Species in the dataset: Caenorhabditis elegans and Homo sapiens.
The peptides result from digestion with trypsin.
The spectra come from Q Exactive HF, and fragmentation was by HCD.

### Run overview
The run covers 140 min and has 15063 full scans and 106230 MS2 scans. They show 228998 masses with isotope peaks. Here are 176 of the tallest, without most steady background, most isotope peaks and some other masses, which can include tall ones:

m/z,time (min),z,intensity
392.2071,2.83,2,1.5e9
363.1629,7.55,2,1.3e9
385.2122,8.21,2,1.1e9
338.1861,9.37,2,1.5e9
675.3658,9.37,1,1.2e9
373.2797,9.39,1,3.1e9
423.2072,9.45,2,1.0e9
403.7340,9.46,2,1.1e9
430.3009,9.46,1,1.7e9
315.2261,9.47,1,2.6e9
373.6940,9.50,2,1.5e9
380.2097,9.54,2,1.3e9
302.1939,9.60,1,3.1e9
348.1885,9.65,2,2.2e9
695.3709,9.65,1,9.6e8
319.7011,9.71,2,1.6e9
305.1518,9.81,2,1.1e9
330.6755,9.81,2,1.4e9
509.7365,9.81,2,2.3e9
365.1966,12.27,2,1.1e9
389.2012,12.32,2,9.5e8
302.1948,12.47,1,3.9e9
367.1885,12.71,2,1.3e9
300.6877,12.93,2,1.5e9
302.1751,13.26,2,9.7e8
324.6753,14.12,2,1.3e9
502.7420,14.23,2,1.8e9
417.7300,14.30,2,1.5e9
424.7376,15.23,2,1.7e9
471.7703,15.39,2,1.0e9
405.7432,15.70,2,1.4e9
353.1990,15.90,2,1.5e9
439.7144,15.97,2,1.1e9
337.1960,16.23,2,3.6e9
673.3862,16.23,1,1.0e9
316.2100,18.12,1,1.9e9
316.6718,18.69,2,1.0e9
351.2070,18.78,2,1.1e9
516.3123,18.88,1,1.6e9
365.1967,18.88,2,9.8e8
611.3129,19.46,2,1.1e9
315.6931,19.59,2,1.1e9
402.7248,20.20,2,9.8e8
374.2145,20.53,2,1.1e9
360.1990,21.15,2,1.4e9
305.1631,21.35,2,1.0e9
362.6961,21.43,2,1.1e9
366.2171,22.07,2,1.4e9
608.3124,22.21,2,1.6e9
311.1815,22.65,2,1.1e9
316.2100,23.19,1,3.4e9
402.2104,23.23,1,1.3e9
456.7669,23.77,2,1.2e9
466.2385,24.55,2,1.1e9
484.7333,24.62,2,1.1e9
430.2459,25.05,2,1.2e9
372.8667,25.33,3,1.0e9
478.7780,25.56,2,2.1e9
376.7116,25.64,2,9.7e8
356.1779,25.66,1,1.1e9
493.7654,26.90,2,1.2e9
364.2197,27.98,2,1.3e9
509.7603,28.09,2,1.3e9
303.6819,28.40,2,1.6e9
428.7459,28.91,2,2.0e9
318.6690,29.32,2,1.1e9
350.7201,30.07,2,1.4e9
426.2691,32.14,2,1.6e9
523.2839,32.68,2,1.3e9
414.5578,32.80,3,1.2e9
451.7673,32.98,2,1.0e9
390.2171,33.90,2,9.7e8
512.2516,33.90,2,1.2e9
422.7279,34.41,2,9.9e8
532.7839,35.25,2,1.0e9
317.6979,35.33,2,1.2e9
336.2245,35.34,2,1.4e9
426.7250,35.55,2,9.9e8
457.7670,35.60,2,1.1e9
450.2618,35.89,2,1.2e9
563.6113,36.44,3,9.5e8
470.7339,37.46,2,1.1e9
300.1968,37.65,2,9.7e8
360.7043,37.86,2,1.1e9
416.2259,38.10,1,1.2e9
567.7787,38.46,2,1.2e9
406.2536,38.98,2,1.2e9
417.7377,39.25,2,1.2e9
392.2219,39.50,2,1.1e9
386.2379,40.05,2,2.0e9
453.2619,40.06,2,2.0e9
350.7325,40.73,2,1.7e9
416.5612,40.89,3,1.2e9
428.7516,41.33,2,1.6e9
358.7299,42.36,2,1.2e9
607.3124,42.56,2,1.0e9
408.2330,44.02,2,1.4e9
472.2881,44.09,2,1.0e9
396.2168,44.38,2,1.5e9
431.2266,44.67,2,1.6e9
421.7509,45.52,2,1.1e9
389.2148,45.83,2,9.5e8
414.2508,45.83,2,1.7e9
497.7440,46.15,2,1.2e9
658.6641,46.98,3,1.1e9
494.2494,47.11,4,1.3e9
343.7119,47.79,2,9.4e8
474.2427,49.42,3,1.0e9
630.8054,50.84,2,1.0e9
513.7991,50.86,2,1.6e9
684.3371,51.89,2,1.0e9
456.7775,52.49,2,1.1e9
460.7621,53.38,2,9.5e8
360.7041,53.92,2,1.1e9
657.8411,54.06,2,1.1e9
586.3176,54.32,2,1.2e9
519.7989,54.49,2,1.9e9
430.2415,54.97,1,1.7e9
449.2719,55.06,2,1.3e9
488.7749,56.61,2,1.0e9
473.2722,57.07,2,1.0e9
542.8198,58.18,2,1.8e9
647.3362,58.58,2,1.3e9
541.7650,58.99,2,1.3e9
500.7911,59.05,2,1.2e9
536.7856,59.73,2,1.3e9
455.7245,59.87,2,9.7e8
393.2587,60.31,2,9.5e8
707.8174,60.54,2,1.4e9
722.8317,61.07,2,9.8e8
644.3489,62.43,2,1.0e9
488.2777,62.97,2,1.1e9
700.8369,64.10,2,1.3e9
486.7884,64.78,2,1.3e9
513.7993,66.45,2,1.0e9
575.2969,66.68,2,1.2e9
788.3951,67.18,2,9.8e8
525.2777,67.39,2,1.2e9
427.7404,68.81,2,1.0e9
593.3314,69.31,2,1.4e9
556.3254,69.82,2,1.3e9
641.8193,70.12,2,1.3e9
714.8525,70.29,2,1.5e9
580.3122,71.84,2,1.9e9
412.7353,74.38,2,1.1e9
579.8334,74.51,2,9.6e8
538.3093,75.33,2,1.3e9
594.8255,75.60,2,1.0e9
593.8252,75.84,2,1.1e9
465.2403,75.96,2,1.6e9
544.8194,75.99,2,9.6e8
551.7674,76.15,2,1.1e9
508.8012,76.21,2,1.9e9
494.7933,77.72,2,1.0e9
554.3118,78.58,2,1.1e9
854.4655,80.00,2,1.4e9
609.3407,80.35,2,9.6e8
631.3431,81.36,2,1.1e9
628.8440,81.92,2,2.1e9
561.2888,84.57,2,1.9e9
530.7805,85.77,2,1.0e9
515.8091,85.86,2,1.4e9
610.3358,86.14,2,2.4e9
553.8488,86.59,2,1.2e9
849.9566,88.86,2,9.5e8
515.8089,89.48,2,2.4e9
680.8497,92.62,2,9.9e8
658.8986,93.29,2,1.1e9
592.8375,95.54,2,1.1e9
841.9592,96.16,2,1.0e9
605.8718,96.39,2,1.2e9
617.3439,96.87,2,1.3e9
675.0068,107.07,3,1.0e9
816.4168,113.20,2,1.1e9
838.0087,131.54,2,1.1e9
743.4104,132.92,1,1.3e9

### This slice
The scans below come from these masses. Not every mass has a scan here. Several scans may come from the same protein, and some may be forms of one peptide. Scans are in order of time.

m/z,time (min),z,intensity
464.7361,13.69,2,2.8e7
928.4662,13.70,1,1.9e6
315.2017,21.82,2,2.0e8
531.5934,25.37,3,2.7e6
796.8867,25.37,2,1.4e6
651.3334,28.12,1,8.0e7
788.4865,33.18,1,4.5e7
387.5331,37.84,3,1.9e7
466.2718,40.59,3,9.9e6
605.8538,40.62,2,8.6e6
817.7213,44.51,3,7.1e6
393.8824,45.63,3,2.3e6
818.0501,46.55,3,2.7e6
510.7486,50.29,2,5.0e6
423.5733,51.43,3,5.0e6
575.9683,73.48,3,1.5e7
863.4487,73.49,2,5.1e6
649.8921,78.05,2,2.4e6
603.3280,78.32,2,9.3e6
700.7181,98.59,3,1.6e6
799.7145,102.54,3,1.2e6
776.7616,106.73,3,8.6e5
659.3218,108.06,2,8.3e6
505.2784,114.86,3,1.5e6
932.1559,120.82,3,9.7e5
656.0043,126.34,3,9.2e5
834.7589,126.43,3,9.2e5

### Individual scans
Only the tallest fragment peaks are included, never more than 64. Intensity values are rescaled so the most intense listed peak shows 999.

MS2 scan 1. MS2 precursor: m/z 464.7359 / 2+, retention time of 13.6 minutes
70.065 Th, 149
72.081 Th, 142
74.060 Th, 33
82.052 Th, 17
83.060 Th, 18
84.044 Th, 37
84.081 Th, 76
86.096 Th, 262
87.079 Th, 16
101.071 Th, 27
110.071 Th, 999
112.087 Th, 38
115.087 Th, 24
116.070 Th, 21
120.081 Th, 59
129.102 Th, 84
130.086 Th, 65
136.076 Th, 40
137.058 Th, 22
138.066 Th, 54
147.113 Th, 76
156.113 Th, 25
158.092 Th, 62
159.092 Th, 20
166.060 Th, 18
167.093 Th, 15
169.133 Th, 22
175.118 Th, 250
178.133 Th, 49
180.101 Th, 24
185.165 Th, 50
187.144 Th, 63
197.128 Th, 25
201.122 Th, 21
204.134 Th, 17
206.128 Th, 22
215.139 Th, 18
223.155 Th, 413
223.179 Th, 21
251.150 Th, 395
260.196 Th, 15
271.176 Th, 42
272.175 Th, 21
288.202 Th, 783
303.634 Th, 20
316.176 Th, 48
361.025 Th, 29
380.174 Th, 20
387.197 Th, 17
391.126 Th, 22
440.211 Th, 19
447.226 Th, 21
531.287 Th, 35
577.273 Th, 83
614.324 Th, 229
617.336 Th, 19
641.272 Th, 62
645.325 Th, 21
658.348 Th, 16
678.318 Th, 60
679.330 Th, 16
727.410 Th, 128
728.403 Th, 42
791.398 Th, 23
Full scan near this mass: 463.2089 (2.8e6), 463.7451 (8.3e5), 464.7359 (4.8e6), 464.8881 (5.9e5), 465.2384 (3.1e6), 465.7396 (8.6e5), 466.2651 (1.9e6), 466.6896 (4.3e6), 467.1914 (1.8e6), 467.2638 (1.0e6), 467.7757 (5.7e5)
Fragment ions:
110.071: immonium H
288.202: y2
223.155: a2
251.150: b2
86.096: immonium L/I
175.118: y1
614.324: y5-64
727.410: y6-64
577.273: b5-64
641.272: b5
158.092: y1-17
678.318: y5
271.176: y2-17
112.087: immonium R-17
84.044: immonium Q-17
531.287: y4
101.071: immonium Q
791.398: y6
391.126: int M[Oxidation]QD
380.174: b3-18
387.197: y6-18(2+)
ID: HLM[Oxidation]QDLR
Confidence in the match: firm, 99%
Protein: Ribosome biogenesis protein BRX1 homolog (BRIX1, Q8TDN6, Homo sapiens)

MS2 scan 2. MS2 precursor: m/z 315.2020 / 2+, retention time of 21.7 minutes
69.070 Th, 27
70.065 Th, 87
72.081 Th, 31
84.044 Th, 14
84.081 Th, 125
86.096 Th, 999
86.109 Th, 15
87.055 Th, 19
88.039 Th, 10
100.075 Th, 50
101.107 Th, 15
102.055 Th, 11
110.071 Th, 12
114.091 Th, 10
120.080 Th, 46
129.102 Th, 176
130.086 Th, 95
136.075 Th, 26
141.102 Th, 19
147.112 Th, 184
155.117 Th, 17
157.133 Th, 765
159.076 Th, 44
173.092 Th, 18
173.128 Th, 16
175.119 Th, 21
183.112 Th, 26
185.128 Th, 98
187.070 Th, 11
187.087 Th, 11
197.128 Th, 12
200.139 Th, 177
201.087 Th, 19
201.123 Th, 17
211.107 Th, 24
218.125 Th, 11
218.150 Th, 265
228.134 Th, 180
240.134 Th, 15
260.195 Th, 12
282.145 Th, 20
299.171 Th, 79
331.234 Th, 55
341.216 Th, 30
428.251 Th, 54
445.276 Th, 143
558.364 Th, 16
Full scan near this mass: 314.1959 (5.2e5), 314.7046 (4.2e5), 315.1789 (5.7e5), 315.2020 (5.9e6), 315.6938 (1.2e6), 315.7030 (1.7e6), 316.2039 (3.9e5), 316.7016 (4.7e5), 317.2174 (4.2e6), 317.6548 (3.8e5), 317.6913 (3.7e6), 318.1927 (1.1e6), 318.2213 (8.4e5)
Fragment ions:
86.096: immonium L/I
157.133: a2
218.150: y2
147.112: y1
228.134: int LGG
200.139: y2-18
129.102: y1-18
445.276: y5
84.081: immonium K-17
185.128: b2
130.086: y1-17
299.171: b4
331.234: y3
428.251: y5-17
341.216: int LGGL
201.123: y2-17
558.364: y6
101.107: immonium K
ID: ALGGLAK
Confidence in the match: firm, 98%
Protein: Ankyrin repeat domain-containing protein 35 (ANKRD35, Q8N283, Homo sapiens)

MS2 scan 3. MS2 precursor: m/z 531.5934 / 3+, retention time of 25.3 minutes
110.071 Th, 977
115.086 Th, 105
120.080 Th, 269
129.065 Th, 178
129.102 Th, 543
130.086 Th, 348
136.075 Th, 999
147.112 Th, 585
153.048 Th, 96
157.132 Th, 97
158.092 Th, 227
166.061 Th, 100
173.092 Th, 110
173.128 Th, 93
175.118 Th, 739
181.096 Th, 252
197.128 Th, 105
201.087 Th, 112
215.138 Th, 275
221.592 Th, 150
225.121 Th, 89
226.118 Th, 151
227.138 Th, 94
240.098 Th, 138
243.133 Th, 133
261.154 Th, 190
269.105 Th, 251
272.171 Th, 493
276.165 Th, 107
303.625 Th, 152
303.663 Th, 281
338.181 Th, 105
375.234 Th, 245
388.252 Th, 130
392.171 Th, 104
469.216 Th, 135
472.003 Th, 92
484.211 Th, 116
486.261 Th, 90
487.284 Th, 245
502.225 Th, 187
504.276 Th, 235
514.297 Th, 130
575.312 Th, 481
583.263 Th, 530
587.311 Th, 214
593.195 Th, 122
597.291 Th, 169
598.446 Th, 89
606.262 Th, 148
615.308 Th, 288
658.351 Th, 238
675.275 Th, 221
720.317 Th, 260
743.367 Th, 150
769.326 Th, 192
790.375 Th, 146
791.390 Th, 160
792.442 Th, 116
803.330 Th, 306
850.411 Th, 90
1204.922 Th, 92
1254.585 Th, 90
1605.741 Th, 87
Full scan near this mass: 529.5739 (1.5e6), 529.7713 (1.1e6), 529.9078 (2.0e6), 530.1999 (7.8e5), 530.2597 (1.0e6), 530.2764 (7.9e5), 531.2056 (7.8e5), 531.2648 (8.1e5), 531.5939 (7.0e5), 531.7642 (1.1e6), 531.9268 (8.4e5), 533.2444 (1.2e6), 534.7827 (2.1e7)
Fragment ions:
175.118: y1
575.312: y5
615.308: b5
375.234: y3
658.351: y6-64
504.276: y4
158.092: y1-17
587.311: a5
502.225: b4
597.291: b5-18
743.367: b6
484.211: b4-18
276.165: y2
486.261: y4-18
850.411: y7
ID: ERESLQQM[Oxidation]AEVTR
Confidence in the match: firm, 99%
Protein: Glucosidase 2 subunit beta (PRKCSH, P14314, Homo sapiens)

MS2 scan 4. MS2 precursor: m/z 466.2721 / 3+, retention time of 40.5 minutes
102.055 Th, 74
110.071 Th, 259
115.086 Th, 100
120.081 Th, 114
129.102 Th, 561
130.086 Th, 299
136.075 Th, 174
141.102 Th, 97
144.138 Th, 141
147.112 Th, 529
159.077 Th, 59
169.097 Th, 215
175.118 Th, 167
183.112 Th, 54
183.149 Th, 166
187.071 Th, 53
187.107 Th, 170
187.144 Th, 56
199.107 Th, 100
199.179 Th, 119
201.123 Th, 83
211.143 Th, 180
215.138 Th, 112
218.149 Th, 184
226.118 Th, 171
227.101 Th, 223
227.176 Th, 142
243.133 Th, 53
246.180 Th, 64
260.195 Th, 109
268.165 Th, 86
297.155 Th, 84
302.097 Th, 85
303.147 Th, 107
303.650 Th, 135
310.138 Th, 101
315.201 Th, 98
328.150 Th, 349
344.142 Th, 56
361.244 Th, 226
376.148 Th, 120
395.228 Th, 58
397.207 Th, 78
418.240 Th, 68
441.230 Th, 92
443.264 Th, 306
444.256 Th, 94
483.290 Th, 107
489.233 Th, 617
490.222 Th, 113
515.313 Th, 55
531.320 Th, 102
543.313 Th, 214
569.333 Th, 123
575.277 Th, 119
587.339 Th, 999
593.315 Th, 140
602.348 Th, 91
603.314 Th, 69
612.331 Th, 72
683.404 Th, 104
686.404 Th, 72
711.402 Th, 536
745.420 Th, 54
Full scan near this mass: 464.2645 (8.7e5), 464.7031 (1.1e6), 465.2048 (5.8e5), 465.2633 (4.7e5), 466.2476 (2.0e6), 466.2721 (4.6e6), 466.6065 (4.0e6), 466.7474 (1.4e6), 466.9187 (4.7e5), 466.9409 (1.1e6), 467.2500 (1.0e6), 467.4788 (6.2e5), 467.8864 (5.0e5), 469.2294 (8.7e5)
Fragment ions:
587.339: y5
129.102: y1-18
711.402: b6
147.112: y1
328.150: int PET
130.086: y1-17
361.244: y3
543.313: b4
569.333: y5-18
260.195: y2
683.404: a6
310.138: int PET-18
315.201: b2
441.230: int PETL
268.165: int VPA
397.207: int EVPA
102.055: immonium E
686.404: y6
ID: K[Carboxymethyl]KEVPAVPETLK
Confidence in the match: fair, 70%
Protein: Large ribosomal subunit protein uL30 (RPL7, P18124, Homo sapiens), if the peptide is right

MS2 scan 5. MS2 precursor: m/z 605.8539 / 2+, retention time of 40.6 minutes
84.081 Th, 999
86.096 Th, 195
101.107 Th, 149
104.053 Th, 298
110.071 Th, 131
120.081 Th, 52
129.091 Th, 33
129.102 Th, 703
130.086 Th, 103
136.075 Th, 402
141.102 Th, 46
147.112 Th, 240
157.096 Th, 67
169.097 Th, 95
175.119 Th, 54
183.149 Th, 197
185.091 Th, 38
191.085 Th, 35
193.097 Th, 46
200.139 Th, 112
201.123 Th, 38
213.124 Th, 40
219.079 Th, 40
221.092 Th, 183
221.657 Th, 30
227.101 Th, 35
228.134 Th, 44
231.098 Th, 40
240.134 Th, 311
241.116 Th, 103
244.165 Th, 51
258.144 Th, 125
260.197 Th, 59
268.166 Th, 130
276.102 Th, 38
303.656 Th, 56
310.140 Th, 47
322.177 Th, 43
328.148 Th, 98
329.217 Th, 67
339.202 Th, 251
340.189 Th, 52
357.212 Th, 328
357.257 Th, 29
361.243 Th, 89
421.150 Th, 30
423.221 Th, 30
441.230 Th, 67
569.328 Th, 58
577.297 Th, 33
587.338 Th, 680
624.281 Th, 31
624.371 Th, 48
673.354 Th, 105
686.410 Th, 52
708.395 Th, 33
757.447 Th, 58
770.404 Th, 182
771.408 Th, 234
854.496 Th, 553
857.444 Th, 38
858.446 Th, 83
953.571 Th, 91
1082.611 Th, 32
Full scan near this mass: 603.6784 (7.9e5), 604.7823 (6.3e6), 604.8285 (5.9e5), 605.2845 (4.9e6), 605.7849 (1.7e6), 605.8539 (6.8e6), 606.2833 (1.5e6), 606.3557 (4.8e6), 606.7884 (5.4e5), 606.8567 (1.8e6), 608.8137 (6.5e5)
Fragment ions:
84.081: immonium K-17
129.102: y1-18
587.338: y5
854.496: y8
357.212: b3
240.134: b2-18
339.202: b3-18
147.112: y1
86.096: immonium L/I
101.107: a1
268.166: int VPA
258.144: b2
241.116: b2-17
130.086: y1-17
328.148: int PET
169.097: int PA
953.571: y9
361.243: y3
441.230: int PETL
329.217: a3
260.197: y2
569.328: y5-18
757.447: y7
686.410: y6
340.189: b3-17
624.371: b6
310.140: int PET-18
141.102: int PA-28
231.098: int ET
227.101: int PE
1082.611: y10
ID: KEVPAVPETLK
Confidence in the match: firm, 99%
Protein: Large ribosomal subunit protein uL30 (RPL7, P18124, Homo sapiens)

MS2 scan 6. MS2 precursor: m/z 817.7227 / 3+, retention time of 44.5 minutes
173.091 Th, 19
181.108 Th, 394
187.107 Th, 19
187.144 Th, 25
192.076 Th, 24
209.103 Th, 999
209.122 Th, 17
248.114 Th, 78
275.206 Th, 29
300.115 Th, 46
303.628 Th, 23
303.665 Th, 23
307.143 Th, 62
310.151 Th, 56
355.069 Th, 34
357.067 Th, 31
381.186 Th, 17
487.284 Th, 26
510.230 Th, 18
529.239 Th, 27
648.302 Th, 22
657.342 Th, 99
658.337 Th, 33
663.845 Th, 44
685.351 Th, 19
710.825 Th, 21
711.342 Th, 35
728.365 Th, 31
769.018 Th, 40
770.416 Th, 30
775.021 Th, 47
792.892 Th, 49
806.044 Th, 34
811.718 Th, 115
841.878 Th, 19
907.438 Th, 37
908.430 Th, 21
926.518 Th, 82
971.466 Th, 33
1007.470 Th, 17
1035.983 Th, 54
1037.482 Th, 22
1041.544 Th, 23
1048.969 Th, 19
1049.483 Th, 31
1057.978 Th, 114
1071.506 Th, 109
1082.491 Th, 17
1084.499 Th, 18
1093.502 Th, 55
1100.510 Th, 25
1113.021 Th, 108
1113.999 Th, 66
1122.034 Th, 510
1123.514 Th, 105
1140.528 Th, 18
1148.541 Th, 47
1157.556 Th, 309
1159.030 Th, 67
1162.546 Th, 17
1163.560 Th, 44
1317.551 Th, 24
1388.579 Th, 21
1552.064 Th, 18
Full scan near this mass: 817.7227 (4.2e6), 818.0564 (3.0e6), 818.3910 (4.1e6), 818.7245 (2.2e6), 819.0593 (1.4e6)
Fragment ions:
209.103: b2
1122.034: y19(2+)
181.108: a2
1157.556: y20(2+)
811.718: precursor-18(3+)
1071.506: y18(2+)
1113.021: y19-18(2+)
657.342: y6
926.518: y8
307.143: y2
310.151: b3
1035.983: y17(2+)
792.892: y13(2+)
1148.541: y20-18(2+)
663.845: y11(2+)
971.466: y16(2+)
728.365: y12(2+)
770.416: y7
1041.544: y9
173.091: int AT
510.230: b5
381.186: b4
ID: HATAEEVEEEERDRIPGPVC[Carbamidomethyl]K
Confidence in the match: firm, 99%
Protein: Ribosome biogenesis protein BRX1 homolog (BRIX1, Q8TDN6, Homo sapiens)

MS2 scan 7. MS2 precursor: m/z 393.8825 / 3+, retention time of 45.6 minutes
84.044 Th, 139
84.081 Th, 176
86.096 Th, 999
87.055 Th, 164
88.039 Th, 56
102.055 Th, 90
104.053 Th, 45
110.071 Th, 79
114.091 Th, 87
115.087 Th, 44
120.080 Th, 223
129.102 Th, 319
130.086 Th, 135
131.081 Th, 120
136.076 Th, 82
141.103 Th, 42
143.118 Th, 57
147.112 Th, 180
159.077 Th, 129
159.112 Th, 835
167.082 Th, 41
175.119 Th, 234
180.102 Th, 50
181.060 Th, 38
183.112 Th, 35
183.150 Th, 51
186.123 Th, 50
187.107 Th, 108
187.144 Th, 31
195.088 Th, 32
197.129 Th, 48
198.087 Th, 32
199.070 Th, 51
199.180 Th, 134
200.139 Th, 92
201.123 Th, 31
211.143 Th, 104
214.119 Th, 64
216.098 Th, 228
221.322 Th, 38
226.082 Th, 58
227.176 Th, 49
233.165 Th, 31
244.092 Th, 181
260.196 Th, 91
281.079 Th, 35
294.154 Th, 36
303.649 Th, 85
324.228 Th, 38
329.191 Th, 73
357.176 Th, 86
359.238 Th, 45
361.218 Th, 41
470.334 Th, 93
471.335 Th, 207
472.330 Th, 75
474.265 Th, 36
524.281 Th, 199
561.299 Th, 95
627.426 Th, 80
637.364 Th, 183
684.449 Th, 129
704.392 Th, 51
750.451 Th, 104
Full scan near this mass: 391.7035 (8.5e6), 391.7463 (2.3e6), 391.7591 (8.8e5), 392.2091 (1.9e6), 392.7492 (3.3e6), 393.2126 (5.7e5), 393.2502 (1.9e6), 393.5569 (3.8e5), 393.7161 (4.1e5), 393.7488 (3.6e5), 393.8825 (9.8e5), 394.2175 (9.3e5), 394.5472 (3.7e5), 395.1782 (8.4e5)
Fragment ions:
86.096: immonium L/I
159.112: a2
175.119: y1
524.281: y3
637.364: y4
87.055: immonium N
84.044: immonium E-18
187.107: b2
750.451: y5
102.055: immonium E
357.176: int NEL
136.076: immonium Y
361.218: y2
ID: SVNELIYK[Carboxymethyl]R
Confidence in the match: fair, 75%
Protein: Large ribosomal subunit protein uL30 (RPL7, P18124, Homo sapiens), if the peptide is right

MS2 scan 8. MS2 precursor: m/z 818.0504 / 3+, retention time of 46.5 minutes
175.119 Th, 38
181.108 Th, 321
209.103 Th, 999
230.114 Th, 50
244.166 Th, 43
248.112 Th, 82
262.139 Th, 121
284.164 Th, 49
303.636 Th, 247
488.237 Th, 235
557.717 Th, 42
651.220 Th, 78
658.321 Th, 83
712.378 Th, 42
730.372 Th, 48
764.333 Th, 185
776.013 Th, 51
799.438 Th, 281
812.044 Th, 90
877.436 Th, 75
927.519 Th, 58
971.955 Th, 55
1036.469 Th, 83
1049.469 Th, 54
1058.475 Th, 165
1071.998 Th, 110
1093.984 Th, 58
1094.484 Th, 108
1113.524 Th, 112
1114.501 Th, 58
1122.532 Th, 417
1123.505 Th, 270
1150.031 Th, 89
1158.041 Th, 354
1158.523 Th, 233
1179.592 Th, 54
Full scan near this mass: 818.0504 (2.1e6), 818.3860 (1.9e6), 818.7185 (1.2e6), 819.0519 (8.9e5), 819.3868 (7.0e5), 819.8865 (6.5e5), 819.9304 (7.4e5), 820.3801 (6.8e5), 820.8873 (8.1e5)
Fragment ions: no assignments
ID: none found

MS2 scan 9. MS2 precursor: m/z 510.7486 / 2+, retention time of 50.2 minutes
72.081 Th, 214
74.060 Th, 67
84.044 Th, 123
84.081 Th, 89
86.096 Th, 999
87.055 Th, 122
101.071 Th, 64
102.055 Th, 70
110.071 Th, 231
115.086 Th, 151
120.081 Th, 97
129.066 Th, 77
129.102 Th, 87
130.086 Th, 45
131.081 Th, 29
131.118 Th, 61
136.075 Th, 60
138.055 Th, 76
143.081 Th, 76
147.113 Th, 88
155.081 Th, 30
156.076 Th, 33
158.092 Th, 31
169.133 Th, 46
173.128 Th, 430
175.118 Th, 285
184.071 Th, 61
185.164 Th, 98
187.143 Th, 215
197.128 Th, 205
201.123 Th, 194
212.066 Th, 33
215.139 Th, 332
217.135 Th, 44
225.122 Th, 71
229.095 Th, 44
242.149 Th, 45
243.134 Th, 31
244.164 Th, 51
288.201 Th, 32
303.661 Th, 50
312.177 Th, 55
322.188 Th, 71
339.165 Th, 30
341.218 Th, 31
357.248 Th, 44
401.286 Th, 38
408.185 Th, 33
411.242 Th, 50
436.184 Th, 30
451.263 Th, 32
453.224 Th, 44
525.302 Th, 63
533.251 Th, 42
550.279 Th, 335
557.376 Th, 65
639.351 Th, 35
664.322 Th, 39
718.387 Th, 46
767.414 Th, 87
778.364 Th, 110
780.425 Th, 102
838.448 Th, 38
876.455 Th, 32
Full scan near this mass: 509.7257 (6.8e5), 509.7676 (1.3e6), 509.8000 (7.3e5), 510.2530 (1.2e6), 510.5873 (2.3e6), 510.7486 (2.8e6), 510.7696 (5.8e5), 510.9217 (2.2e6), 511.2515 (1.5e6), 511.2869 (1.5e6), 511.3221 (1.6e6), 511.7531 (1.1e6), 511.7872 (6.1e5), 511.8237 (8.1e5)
Fragment ions:
86.096: immonium L/I
550.279: y4
215.139: a2
175.118: y1
84.044: immonium E-18
87.055: immonium N
778.364: y6
120.081: immonium F
322.188: y2
225.122: b2-18
102.055: a1
453.224: y3
533.251: y4-17
664.322: y5
158.092: y1-17
243.134: b2
339.165: b3-18
ID: EINNPMFR
Confidence in the match: firm, 99%
Protein: U2 snRNP-associated SURP motif-containing protein (U2SURP, O15042, Homo sapiens)

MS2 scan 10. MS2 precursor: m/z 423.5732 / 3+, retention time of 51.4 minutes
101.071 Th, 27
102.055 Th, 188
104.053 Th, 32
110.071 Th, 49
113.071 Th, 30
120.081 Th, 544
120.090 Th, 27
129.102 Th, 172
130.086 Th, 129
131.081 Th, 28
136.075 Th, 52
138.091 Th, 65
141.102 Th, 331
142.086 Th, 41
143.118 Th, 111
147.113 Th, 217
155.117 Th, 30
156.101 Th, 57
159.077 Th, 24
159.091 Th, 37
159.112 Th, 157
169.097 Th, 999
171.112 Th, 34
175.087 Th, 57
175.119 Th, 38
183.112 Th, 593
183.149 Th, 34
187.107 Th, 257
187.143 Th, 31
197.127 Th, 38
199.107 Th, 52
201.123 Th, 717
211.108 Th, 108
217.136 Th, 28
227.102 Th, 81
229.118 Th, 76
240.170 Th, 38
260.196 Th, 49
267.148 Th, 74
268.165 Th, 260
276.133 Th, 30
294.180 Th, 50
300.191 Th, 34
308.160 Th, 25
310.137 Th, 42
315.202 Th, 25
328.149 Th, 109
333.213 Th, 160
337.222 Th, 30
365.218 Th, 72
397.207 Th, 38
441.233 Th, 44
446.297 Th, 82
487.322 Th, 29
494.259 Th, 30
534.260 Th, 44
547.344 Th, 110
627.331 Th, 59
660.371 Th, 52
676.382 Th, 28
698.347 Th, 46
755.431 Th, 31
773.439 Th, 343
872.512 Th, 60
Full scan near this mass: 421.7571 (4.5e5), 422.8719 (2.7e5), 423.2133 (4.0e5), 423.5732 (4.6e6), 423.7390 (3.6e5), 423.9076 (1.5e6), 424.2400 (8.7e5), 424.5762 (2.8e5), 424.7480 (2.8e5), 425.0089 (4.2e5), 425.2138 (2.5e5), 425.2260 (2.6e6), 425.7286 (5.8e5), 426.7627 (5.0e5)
Fragment ions:
201.123: a2
773.439: y6
268.165: int VPA
147.113: y1
102.055: a1
129.102: y1-18
333.213: y2
130.086: y1-17
547.344: y4
328.149: int PET
211.108: b2-18
446.297: y3
229.118: b2
365.218: int PAVP
872.512: y7
627.331: int PETLK[Carboxymethyl]
441.233: int PETL
310.137: int PET-18
397.207: b4
755.431: y6-18
494.259: int PAVPE
676.382: y5
308.160: b3-18
315.202: y2-18
ID: EVPAVPETLK[Carboxymethyl]K
Confidence in the match: fair, 75%
Protein: Large ribosomal subunit protein uL30 (RPL7, P18124, Homo sapiens), if the peptide is right

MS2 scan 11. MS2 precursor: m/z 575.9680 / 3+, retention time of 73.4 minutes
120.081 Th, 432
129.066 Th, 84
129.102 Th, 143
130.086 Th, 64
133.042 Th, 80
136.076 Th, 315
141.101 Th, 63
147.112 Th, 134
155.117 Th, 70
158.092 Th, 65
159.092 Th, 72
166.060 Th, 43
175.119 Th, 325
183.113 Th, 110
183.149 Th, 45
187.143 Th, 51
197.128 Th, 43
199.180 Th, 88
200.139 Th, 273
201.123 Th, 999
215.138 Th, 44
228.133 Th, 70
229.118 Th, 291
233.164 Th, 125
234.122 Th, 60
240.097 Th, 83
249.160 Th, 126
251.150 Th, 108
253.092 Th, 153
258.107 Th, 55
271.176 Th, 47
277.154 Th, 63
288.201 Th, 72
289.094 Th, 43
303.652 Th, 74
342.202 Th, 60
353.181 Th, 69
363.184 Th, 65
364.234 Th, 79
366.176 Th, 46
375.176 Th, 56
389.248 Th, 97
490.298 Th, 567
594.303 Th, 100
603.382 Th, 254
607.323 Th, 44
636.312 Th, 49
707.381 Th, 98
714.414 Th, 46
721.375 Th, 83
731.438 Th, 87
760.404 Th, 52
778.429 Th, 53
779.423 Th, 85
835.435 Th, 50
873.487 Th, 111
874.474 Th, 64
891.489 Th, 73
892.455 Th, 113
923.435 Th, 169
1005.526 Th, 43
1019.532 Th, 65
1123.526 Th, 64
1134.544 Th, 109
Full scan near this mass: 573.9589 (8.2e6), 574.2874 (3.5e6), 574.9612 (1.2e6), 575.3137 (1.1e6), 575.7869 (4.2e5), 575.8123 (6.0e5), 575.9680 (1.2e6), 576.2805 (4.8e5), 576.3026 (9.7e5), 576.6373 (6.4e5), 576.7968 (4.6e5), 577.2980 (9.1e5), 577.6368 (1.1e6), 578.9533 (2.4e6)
Fragment ions:
201.123: a2
490.298: y4
175.119: y1
229.118: b2
603.382: y5
253.092: int HD
1134.544: y9
251.150: int LH
707.381: b6
389.248: y3
731.438: y6
133.042: immonium C(cam)
364.234: int LLH
288.201: y2
1019.532: y8
158.092: y1-17
1123.526: b9
342.202: b3
187.143: int IT-28
835.435: b7
636.312: y10(2+)
271.176: y2-17
366.176: int LHD
714.414: y6-17
215.138: int IT
289.094: int QC[Carbamidomethyl]
197.128: int IT-18
ID: DLLLHDQC[Carbamidomethyl]QITTLR
Confidence in the match: firm, 99%
Protein: NLR family member X1 (NLRX1, Q86UT6, Homo sapiens)

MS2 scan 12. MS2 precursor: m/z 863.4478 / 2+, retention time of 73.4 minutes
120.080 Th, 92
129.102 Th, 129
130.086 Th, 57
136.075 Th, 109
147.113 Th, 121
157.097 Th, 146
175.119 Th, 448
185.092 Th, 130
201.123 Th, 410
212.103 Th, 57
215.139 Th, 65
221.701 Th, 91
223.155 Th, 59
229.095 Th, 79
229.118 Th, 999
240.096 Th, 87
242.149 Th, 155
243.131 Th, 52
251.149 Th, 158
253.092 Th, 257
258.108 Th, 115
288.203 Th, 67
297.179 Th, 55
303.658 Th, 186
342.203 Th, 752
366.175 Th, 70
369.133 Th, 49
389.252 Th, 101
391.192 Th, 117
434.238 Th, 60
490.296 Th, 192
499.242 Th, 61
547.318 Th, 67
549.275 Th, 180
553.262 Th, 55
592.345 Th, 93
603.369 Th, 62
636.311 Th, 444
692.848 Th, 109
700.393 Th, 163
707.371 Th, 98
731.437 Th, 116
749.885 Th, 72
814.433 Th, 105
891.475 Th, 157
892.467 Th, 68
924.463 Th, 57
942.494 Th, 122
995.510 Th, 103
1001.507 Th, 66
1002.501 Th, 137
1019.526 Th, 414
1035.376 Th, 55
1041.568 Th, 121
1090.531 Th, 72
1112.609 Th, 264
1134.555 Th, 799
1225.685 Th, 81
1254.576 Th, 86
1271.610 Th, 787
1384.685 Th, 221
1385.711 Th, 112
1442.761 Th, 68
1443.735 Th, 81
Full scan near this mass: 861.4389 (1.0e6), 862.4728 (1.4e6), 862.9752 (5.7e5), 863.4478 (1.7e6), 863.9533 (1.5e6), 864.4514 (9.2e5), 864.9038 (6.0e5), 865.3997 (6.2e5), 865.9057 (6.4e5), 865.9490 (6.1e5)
Same neutral mass as scan 11, at another charge and at about the same time. Recurring here: that scan's y1, y2, y3, y4, y6, y8, y9 and y10(2+).
Fragment ions:
229.118: b2
1134.555: y9
1271.610: y10
342.203: b3
175.119: y1
636.311: y10(2+)
1019.526: y8
201.123: a2
253.092: int HD
1384.685: y11
490.296: y4
251.149: int LH
891.475: y7
242.149: int QI
1002.501: y8-17
731.437: y6
692.848: y11(2+)
389.252: y3
707.371: b6
592.345: b5
1254.576: y10-17
366.175: int LHD
288.203: y2
1001.507: y8-18
215.139: int IT
223.155: int LH-28
553.262: b9-18(2+)
ID: DLLLHDQC[Carbamidomethyl]QITTLR
Confidence in the match: firm, 99%
Protein: NLR family member X1 (NLRX1, Q86UT6, Homo sapiens)

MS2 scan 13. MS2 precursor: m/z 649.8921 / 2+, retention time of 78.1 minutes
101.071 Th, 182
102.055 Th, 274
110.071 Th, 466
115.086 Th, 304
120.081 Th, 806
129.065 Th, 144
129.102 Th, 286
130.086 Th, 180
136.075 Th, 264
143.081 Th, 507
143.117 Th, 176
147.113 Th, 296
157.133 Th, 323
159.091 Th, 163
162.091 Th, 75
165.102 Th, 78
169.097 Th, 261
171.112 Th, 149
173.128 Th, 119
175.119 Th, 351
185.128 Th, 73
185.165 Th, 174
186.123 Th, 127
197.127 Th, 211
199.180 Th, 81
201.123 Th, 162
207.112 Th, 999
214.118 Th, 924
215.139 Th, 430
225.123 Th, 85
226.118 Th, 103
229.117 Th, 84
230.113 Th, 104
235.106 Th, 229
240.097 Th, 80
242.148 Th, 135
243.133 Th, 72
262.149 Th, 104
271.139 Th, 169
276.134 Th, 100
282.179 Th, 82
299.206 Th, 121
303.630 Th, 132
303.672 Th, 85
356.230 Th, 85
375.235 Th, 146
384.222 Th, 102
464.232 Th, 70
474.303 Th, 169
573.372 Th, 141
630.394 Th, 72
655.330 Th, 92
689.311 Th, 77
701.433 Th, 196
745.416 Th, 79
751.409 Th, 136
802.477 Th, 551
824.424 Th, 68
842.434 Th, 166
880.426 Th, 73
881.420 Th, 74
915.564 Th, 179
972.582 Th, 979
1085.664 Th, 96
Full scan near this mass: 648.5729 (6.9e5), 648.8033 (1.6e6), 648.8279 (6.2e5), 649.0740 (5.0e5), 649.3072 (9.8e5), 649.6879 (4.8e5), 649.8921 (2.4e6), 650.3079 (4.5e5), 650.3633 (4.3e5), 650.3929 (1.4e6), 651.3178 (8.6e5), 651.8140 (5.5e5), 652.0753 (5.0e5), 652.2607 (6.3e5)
Fragment ions:
972.582: y9
214.118: b3
802.477: y7
143.081: b2
175.119: y1
115.086: a2
701.433: y6
101.071: immonium Q
915.564: y8
474.303: y4
375.235: y3
573.372: y5
242.148: int AIG
186.123: a3
262.149: y2
384.222: b5
1085.664: y10
356.230: a5
ID: AAAIGITQVVISR
Confidence in the match: firm, 99%
Protein: Sideroflexin-2 (SFXN2, Q96NB2, Homo sapiens)

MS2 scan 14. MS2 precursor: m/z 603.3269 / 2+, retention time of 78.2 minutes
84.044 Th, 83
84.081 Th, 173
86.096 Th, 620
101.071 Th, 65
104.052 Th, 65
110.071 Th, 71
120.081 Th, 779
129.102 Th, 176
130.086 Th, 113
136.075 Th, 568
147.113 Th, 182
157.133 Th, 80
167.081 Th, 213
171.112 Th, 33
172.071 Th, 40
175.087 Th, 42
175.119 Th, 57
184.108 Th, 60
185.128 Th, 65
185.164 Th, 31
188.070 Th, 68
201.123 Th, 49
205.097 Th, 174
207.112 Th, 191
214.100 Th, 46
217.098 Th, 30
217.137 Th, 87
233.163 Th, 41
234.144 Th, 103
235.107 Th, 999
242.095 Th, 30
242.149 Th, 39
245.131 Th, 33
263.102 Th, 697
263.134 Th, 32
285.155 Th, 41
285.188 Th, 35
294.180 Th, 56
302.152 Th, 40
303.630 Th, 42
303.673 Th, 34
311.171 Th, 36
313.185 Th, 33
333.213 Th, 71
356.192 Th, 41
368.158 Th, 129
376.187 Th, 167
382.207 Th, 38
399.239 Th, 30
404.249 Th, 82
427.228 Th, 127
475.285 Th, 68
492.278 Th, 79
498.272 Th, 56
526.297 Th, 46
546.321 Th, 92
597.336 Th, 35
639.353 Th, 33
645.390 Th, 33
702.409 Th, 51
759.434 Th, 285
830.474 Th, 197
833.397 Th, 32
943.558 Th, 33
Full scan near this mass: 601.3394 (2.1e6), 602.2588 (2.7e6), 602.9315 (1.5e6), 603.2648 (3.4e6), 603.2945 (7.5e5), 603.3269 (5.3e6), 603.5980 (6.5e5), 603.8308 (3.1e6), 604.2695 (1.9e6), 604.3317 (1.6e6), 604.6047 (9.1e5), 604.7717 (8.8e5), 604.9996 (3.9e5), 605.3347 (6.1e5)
Fragment ions:
235.107: a2
120.081: immonium F
263.102: b2
86.096: immonium L/I
759.434: y9
830.474: y10
147.113: y1
129.102: y1-18
84.081: immonium K-17
376.187: b3
130.086: y1-17
234.144: y2
546.321: y6
404.249: y4
157.133: int LA-28
333.213: y3
475.285: y5
185.128: int LA
702.409: y8
285.155: int AGGV
242.149: int LAG
313.185: int VAAA
943.558: y11
171.112: int VA
645.390: y7
ID: DFLAGGVAAAVSK
Confidence in the match: firm, 99%
Protein: ADP/ATP translocase 1 (SLC25A4, P12235, Homo sapiens)

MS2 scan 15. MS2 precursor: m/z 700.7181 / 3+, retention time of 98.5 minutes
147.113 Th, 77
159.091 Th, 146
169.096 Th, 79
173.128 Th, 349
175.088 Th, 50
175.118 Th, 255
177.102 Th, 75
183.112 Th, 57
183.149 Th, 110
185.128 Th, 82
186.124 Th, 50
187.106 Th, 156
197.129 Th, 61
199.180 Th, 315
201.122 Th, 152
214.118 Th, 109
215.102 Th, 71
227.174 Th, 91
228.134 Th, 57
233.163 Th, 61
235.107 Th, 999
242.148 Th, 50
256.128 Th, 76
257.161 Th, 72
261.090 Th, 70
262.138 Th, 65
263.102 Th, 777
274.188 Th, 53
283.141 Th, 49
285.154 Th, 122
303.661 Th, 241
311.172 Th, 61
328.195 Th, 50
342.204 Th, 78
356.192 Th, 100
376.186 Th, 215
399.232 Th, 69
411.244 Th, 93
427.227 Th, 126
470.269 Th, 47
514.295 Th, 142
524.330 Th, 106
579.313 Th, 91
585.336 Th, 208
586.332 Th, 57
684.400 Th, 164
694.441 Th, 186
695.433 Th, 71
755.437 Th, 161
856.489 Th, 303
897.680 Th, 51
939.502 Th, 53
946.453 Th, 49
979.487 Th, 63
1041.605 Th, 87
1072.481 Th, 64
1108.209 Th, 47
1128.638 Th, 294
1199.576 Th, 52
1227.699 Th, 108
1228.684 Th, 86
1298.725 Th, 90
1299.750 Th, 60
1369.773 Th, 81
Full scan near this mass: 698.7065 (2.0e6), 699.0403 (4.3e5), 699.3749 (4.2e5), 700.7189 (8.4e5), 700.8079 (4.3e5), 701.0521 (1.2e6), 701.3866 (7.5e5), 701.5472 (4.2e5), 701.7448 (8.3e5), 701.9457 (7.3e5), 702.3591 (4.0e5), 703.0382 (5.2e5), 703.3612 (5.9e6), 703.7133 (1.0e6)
Against scan 14, this peptide measures about 894.49 Da heavier. Recurring here: that scan's b2 and b3. Shifted by that mass: that scan's y1 to 1041.605 (y9 here), y2 to 1128.638 (y10 here), y3 to 1227.699 (y11 here), y4 to 1298.725 (y12 here), y5 to 1369.773 (y13 here).
Fragment ions:
235.107: a2
263.102: b2
856.489: y8
1128.638: y10
175.118: y1
376.186: b3
585.336: y5
684.400: y6
755.437: y7
187.106: int VS
514.295: y4
285.154: int AGGV
214.118: int GGV
1227.699: y11
1298.725: y12
1041.605: y9
185.128: int LA
1369.773: y13
169.096: int AP
399.232: y3-18
228.134: int GVA
242.148: int LAG
ID: DFLAGGVAAAVSK[Carbamidomethyl]TAVAPIER
Confidence in the match: good, 90%
Protein: ADP/ATP translocase 1 (SLC25A4, P12235, Homo sapiens)

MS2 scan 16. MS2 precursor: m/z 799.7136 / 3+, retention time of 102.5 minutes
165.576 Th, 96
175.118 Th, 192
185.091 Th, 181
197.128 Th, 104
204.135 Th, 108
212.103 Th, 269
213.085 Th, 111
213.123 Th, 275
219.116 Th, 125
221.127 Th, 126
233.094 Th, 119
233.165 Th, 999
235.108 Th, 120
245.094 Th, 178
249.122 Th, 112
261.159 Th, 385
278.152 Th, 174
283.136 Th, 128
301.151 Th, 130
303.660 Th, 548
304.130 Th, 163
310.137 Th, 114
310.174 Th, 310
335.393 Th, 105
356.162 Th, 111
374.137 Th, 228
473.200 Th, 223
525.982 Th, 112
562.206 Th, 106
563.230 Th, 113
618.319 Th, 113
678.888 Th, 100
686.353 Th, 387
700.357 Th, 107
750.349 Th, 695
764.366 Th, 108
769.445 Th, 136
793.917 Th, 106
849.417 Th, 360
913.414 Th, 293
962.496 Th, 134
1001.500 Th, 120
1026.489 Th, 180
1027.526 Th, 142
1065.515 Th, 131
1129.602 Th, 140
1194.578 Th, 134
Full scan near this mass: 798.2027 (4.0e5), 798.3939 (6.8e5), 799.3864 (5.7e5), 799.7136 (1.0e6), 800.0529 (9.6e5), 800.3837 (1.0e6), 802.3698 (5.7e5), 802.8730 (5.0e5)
Fragment ions: no assignments
ID: none found

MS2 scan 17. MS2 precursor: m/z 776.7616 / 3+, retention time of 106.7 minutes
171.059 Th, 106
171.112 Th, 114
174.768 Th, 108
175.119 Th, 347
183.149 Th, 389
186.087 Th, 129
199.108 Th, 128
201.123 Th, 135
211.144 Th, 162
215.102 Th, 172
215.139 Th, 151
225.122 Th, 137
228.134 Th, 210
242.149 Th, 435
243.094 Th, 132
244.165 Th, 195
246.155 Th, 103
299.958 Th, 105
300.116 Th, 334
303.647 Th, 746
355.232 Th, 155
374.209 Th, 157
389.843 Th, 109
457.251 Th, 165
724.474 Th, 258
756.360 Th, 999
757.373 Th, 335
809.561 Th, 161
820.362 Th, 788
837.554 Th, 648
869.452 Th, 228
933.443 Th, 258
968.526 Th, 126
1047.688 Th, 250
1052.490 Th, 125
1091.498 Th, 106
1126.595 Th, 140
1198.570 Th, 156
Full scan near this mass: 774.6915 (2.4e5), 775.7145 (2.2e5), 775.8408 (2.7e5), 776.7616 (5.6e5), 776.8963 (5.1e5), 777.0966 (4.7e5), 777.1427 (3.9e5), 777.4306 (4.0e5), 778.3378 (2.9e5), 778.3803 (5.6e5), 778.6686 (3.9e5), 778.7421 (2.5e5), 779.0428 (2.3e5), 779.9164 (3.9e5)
Fragment ions:
756.360: y7-64
820.362: y7
837.554: b7
175.119: y1
300.116: int PSD
933.443: y8
724.474: b6
1047.688: b9
869.452: y8-64
457.251: y4-64
809.561: a7
374.209: y3
246.155: y2
ID: IRELLVLPIYANLPSDM[Oxidation]QAR
Confidence in the match: good, 90%
Protein: Pre-mRNA-splicing factor ATP-dependent RNA helicase DHX16 (DHX16, O60231, Homo sapiens)

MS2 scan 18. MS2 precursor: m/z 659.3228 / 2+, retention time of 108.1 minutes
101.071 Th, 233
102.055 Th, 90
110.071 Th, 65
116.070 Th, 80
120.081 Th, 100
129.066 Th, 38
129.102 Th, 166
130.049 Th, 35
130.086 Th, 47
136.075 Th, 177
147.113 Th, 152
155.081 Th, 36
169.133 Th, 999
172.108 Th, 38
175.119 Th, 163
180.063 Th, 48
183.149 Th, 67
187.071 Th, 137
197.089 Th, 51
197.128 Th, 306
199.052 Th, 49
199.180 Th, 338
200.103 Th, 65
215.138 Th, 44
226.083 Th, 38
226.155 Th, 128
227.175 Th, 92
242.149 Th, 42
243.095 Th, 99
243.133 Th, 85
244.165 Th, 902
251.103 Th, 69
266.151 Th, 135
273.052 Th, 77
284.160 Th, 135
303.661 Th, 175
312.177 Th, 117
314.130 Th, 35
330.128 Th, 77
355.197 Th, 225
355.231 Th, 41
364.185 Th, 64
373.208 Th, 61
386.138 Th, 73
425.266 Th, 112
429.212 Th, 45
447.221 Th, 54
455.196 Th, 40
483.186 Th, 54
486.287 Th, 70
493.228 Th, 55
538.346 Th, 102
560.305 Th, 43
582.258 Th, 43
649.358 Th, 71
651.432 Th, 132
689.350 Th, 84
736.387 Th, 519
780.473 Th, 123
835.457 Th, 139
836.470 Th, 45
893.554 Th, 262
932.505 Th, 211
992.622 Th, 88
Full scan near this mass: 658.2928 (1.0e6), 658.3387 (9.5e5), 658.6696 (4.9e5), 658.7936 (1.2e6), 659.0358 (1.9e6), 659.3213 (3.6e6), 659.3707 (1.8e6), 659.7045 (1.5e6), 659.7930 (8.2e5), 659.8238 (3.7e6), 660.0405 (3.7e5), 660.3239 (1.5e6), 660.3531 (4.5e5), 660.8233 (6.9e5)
Fragment ions:
244.165: y2
736.387: y6
355.197: y3-18
932.505: y8
136.075: immonium Y
129.102: y1-18
147.113: y1
835.457: y7
266.151: int PVS-18
284.160: int PVS
226.155: y2-18
102.055: immonium E
689.350: int PVSYLE
273.052: b2
386.138: b3
649.358: y5
486.287: y4
364.185: int SYL
373.208: y3
493.228: int SYLE
447.221: int PVSY
483.186: b4
130.086: y1-17
560.305: int PVSYL
582.258: b5
455.196: a4
ID: C[Pyro-carbamidomethyl]ELPVSYLEPK
Confidence in the match: fair, 75%
Protein: Sideroflexin-2 (SFXN2, Q96NB2, Homo sapiens), if the peptide is right

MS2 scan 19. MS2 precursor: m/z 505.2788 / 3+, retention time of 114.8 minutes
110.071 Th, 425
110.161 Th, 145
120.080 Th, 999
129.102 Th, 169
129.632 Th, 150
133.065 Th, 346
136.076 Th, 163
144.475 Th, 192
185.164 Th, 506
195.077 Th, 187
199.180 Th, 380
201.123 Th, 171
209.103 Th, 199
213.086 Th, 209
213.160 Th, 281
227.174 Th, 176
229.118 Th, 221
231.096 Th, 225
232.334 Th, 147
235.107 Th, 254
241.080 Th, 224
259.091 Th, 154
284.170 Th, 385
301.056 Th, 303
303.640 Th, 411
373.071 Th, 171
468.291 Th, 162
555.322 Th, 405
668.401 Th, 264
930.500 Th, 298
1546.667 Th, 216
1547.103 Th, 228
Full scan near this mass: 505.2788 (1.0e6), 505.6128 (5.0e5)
Fragment ions:
120.080: immonium F
185.164: int VL-28
110.071: immonium H
555.322: y5
284.170: y2
199.180: int LL-28
930.500: y8
213.160: int VL
668.401: y6
231.096: a2
241.080: b2-18
229.118: int EV
209.103: int AH
227.174: int LL
201.123: int LS
129.102: y1-18
468.291: y4
259.091: b2
ID: EEVLLDFLSLAHK
Confidence in the match: firm, 99%
Protein: BTB/POZ domain-containing protein 9 (BTBD9, Q96Q07, Homo sapiens)

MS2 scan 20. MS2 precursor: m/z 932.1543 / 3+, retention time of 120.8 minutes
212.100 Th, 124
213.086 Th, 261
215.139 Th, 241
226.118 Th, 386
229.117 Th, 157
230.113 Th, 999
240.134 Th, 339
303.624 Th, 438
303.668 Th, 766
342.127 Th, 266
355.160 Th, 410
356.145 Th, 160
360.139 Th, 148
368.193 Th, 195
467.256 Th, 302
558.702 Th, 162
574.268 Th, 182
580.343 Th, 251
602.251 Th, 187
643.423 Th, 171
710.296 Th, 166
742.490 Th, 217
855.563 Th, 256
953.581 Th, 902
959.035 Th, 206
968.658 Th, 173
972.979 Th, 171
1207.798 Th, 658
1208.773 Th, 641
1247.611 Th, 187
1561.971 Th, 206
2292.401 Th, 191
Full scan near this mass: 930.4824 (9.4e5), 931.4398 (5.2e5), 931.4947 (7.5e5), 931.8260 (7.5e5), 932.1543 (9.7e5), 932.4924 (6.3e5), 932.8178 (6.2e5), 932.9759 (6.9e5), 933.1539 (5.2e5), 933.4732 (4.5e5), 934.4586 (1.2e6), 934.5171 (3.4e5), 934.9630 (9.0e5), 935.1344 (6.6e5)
Fragment ions:
1207.798: y11
855.563: y7
742.490: y6
959.035: y17(2+)
1561.971: y14
968.658: y8
643.423: y5
ID: LAGTGLC[Carbamidomethyl]SDPEEPQEPAAIIVNLLRK isolated at M+3
Confidence in the match: good, 85%
Runners-up: LAGTGLC[Carbamidomethyl]SDPEEPQ[Deamidated]EPAAIIVNLLRK isolated at M+2 - speculative, 5%
Protein: NLR family member X1 (NLRX1, Q86UT6, Homo sapiens)

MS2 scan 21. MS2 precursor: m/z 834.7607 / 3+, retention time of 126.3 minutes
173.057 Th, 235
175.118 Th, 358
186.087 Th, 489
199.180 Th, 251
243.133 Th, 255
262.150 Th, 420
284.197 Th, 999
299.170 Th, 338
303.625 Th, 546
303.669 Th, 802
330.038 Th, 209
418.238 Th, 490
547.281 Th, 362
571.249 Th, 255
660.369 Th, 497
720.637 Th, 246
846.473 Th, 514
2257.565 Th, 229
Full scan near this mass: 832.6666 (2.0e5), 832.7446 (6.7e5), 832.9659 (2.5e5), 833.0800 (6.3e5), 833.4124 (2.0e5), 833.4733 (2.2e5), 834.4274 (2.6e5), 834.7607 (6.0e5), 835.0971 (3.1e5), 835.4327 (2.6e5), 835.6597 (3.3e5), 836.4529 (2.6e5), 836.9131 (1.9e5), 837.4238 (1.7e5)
Fragment ions:
284.197: b3
846.473: y8
660.369: y6
418.238: y4
262.150: y2
547.281: y5
175.118: y1
243.133: int IE
571.249: int PMENV
ID: GLIVPMENVATIADC[Carbamidomethyl]ASVIEGVSR isolated at M+1
Confidence in the match: good, 85%
Protein: BTB/POZ domain-containing protein 9 (BTBD9, Q96Q07, Homo sapiens)

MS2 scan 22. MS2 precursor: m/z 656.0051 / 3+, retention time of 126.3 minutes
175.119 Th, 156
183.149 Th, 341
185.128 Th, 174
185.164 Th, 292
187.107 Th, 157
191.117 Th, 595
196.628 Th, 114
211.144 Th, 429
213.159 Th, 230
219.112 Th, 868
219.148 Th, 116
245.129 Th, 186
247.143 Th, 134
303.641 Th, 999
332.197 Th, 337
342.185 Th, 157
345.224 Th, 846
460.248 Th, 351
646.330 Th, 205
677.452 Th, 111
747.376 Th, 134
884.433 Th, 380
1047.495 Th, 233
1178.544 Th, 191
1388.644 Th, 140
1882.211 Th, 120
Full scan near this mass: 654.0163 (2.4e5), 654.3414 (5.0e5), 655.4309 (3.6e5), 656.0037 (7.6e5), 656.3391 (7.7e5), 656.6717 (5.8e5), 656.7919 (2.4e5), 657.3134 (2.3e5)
Fragment ions:
219.112: b2
345.224: y3
191.117: a2
211.144: int PL
884.433: y7
460.248: y4
183.149: int PL-28
332.197: b3
185.164: int LV-28
1047.495: y8
213.159: int LV
646.330: y5
1178.544: y9
245.129: int FP
185.128: int AL
342.185: int PLM
175.119: y1
747.376: y6
247.143: int VF
219.148: int VF-28
ID: FALVFPLMYHTWN[Deamidated]GIR
Confidence in the match: firm, 99%
Protein: Succinate dehydrogenase cytochrome b560 subunit, mitochondrial (SDHC, Q99643, Homo sapiens)

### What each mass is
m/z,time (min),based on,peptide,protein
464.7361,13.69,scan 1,HLM[Oxidation]QDLR,BRIX1
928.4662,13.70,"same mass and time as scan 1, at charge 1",HLM[Oxidation]QDLR,BRIX1
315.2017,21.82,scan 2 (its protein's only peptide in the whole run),ALGGLAK,ANKRD35 (rests on one peptide)
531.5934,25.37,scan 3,ERESLQQM[Oxidation]AEVTR,PRKCSH
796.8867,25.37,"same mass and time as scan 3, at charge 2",ERESLQQM[Oxidation]AEVTR,PRKCSH
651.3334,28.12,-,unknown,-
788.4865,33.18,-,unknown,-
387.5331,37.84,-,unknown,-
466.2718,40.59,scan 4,K[Carboxymethyl]KEVPAVPETLK (uncertain),"RPL7, if the peptide is right"
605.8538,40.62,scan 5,KEVPAVPETLK,RPL7
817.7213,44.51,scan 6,HATAEEVEEEERDRIPGPVC[Carbamidomethyl]K,BRIX1
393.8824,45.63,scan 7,SVNELIYK[Carboxymethyl]R (uncertain),"RPL7, if the peptide is right"
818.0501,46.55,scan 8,unknown,-
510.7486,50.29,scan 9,EINNPMFR,U2SURP
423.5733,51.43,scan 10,EVPAVPETLK[Carboxymethyl]K (uncertain),"RPL7, if the peptide is right"
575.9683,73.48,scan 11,DLLLHDQC[Carbamidomethyl]QITTLR,NLRX1
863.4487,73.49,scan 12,DLLLHDQC[Carbamidomethyl]QITTLR,NLRX1
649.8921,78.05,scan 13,AAAIGITQVVISR,SFXN2
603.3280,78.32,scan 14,DFLAGGVAAAVSK,SLC25A4
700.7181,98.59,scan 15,DFLAGGVAAAVSK[Carbamidomethyl]TAVAPIER,SLC25A4
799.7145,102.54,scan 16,unknown,-
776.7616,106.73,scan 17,IRELLVLPIYANLPSDM[Oxidation]QAR,DHX16
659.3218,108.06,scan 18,C[Pyro-carbamidomethyl]ELPVSYLEPK (uncertain),"SFXN2, if the peptide is right"
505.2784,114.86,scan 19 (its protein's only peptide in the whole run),EEVLLDFLSLAHK,BTBD9 (rests on one peptide)
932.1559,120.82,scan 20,LAGTGLC[Carbamidomethyl]SDPEEPQEPAAIIVNLLRK isolated at M+3,NLRX1
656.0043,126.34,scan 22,FALVFPLMYHTWN[Deamidated]GIR,SDHC
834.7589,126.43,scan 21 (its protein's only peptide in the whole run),GLIVPMENVATIADC[Carbamidomethyl]ASVIEGVSR isolated at M+1,BTBD9 (rests on one peptide)

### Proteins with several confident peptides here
- Scans 1 and 6: 2 peptides of Ribosome biogenesis protein BRX1 homolog (BRIX1, Q8TDN6, Homo sapiens). These scans cover residues 33-53 and 76-82 of its 353 residues.
- Scans 11, 12 and 20: 2 peptides of NLR family member X1 (NLRX1, Q86UT6, Homo sapiens). These scans cover residues 253-278 and 772-785 of its 975 residues.
- Scans 14 and 15: 2 peptides of ADP/ATP translocase 1 (SLC25A4, P12235, Homo sapiens). These scans cover residues 11-31 of its 298 residues.
- Scans 19 and 21: 2 peptides of BTB/POZ domain-containing protein 9 (BTBD9, Q96Q07, Homo sapiens). These scans cover residues 107-119 and 419-442 of its 612 residues.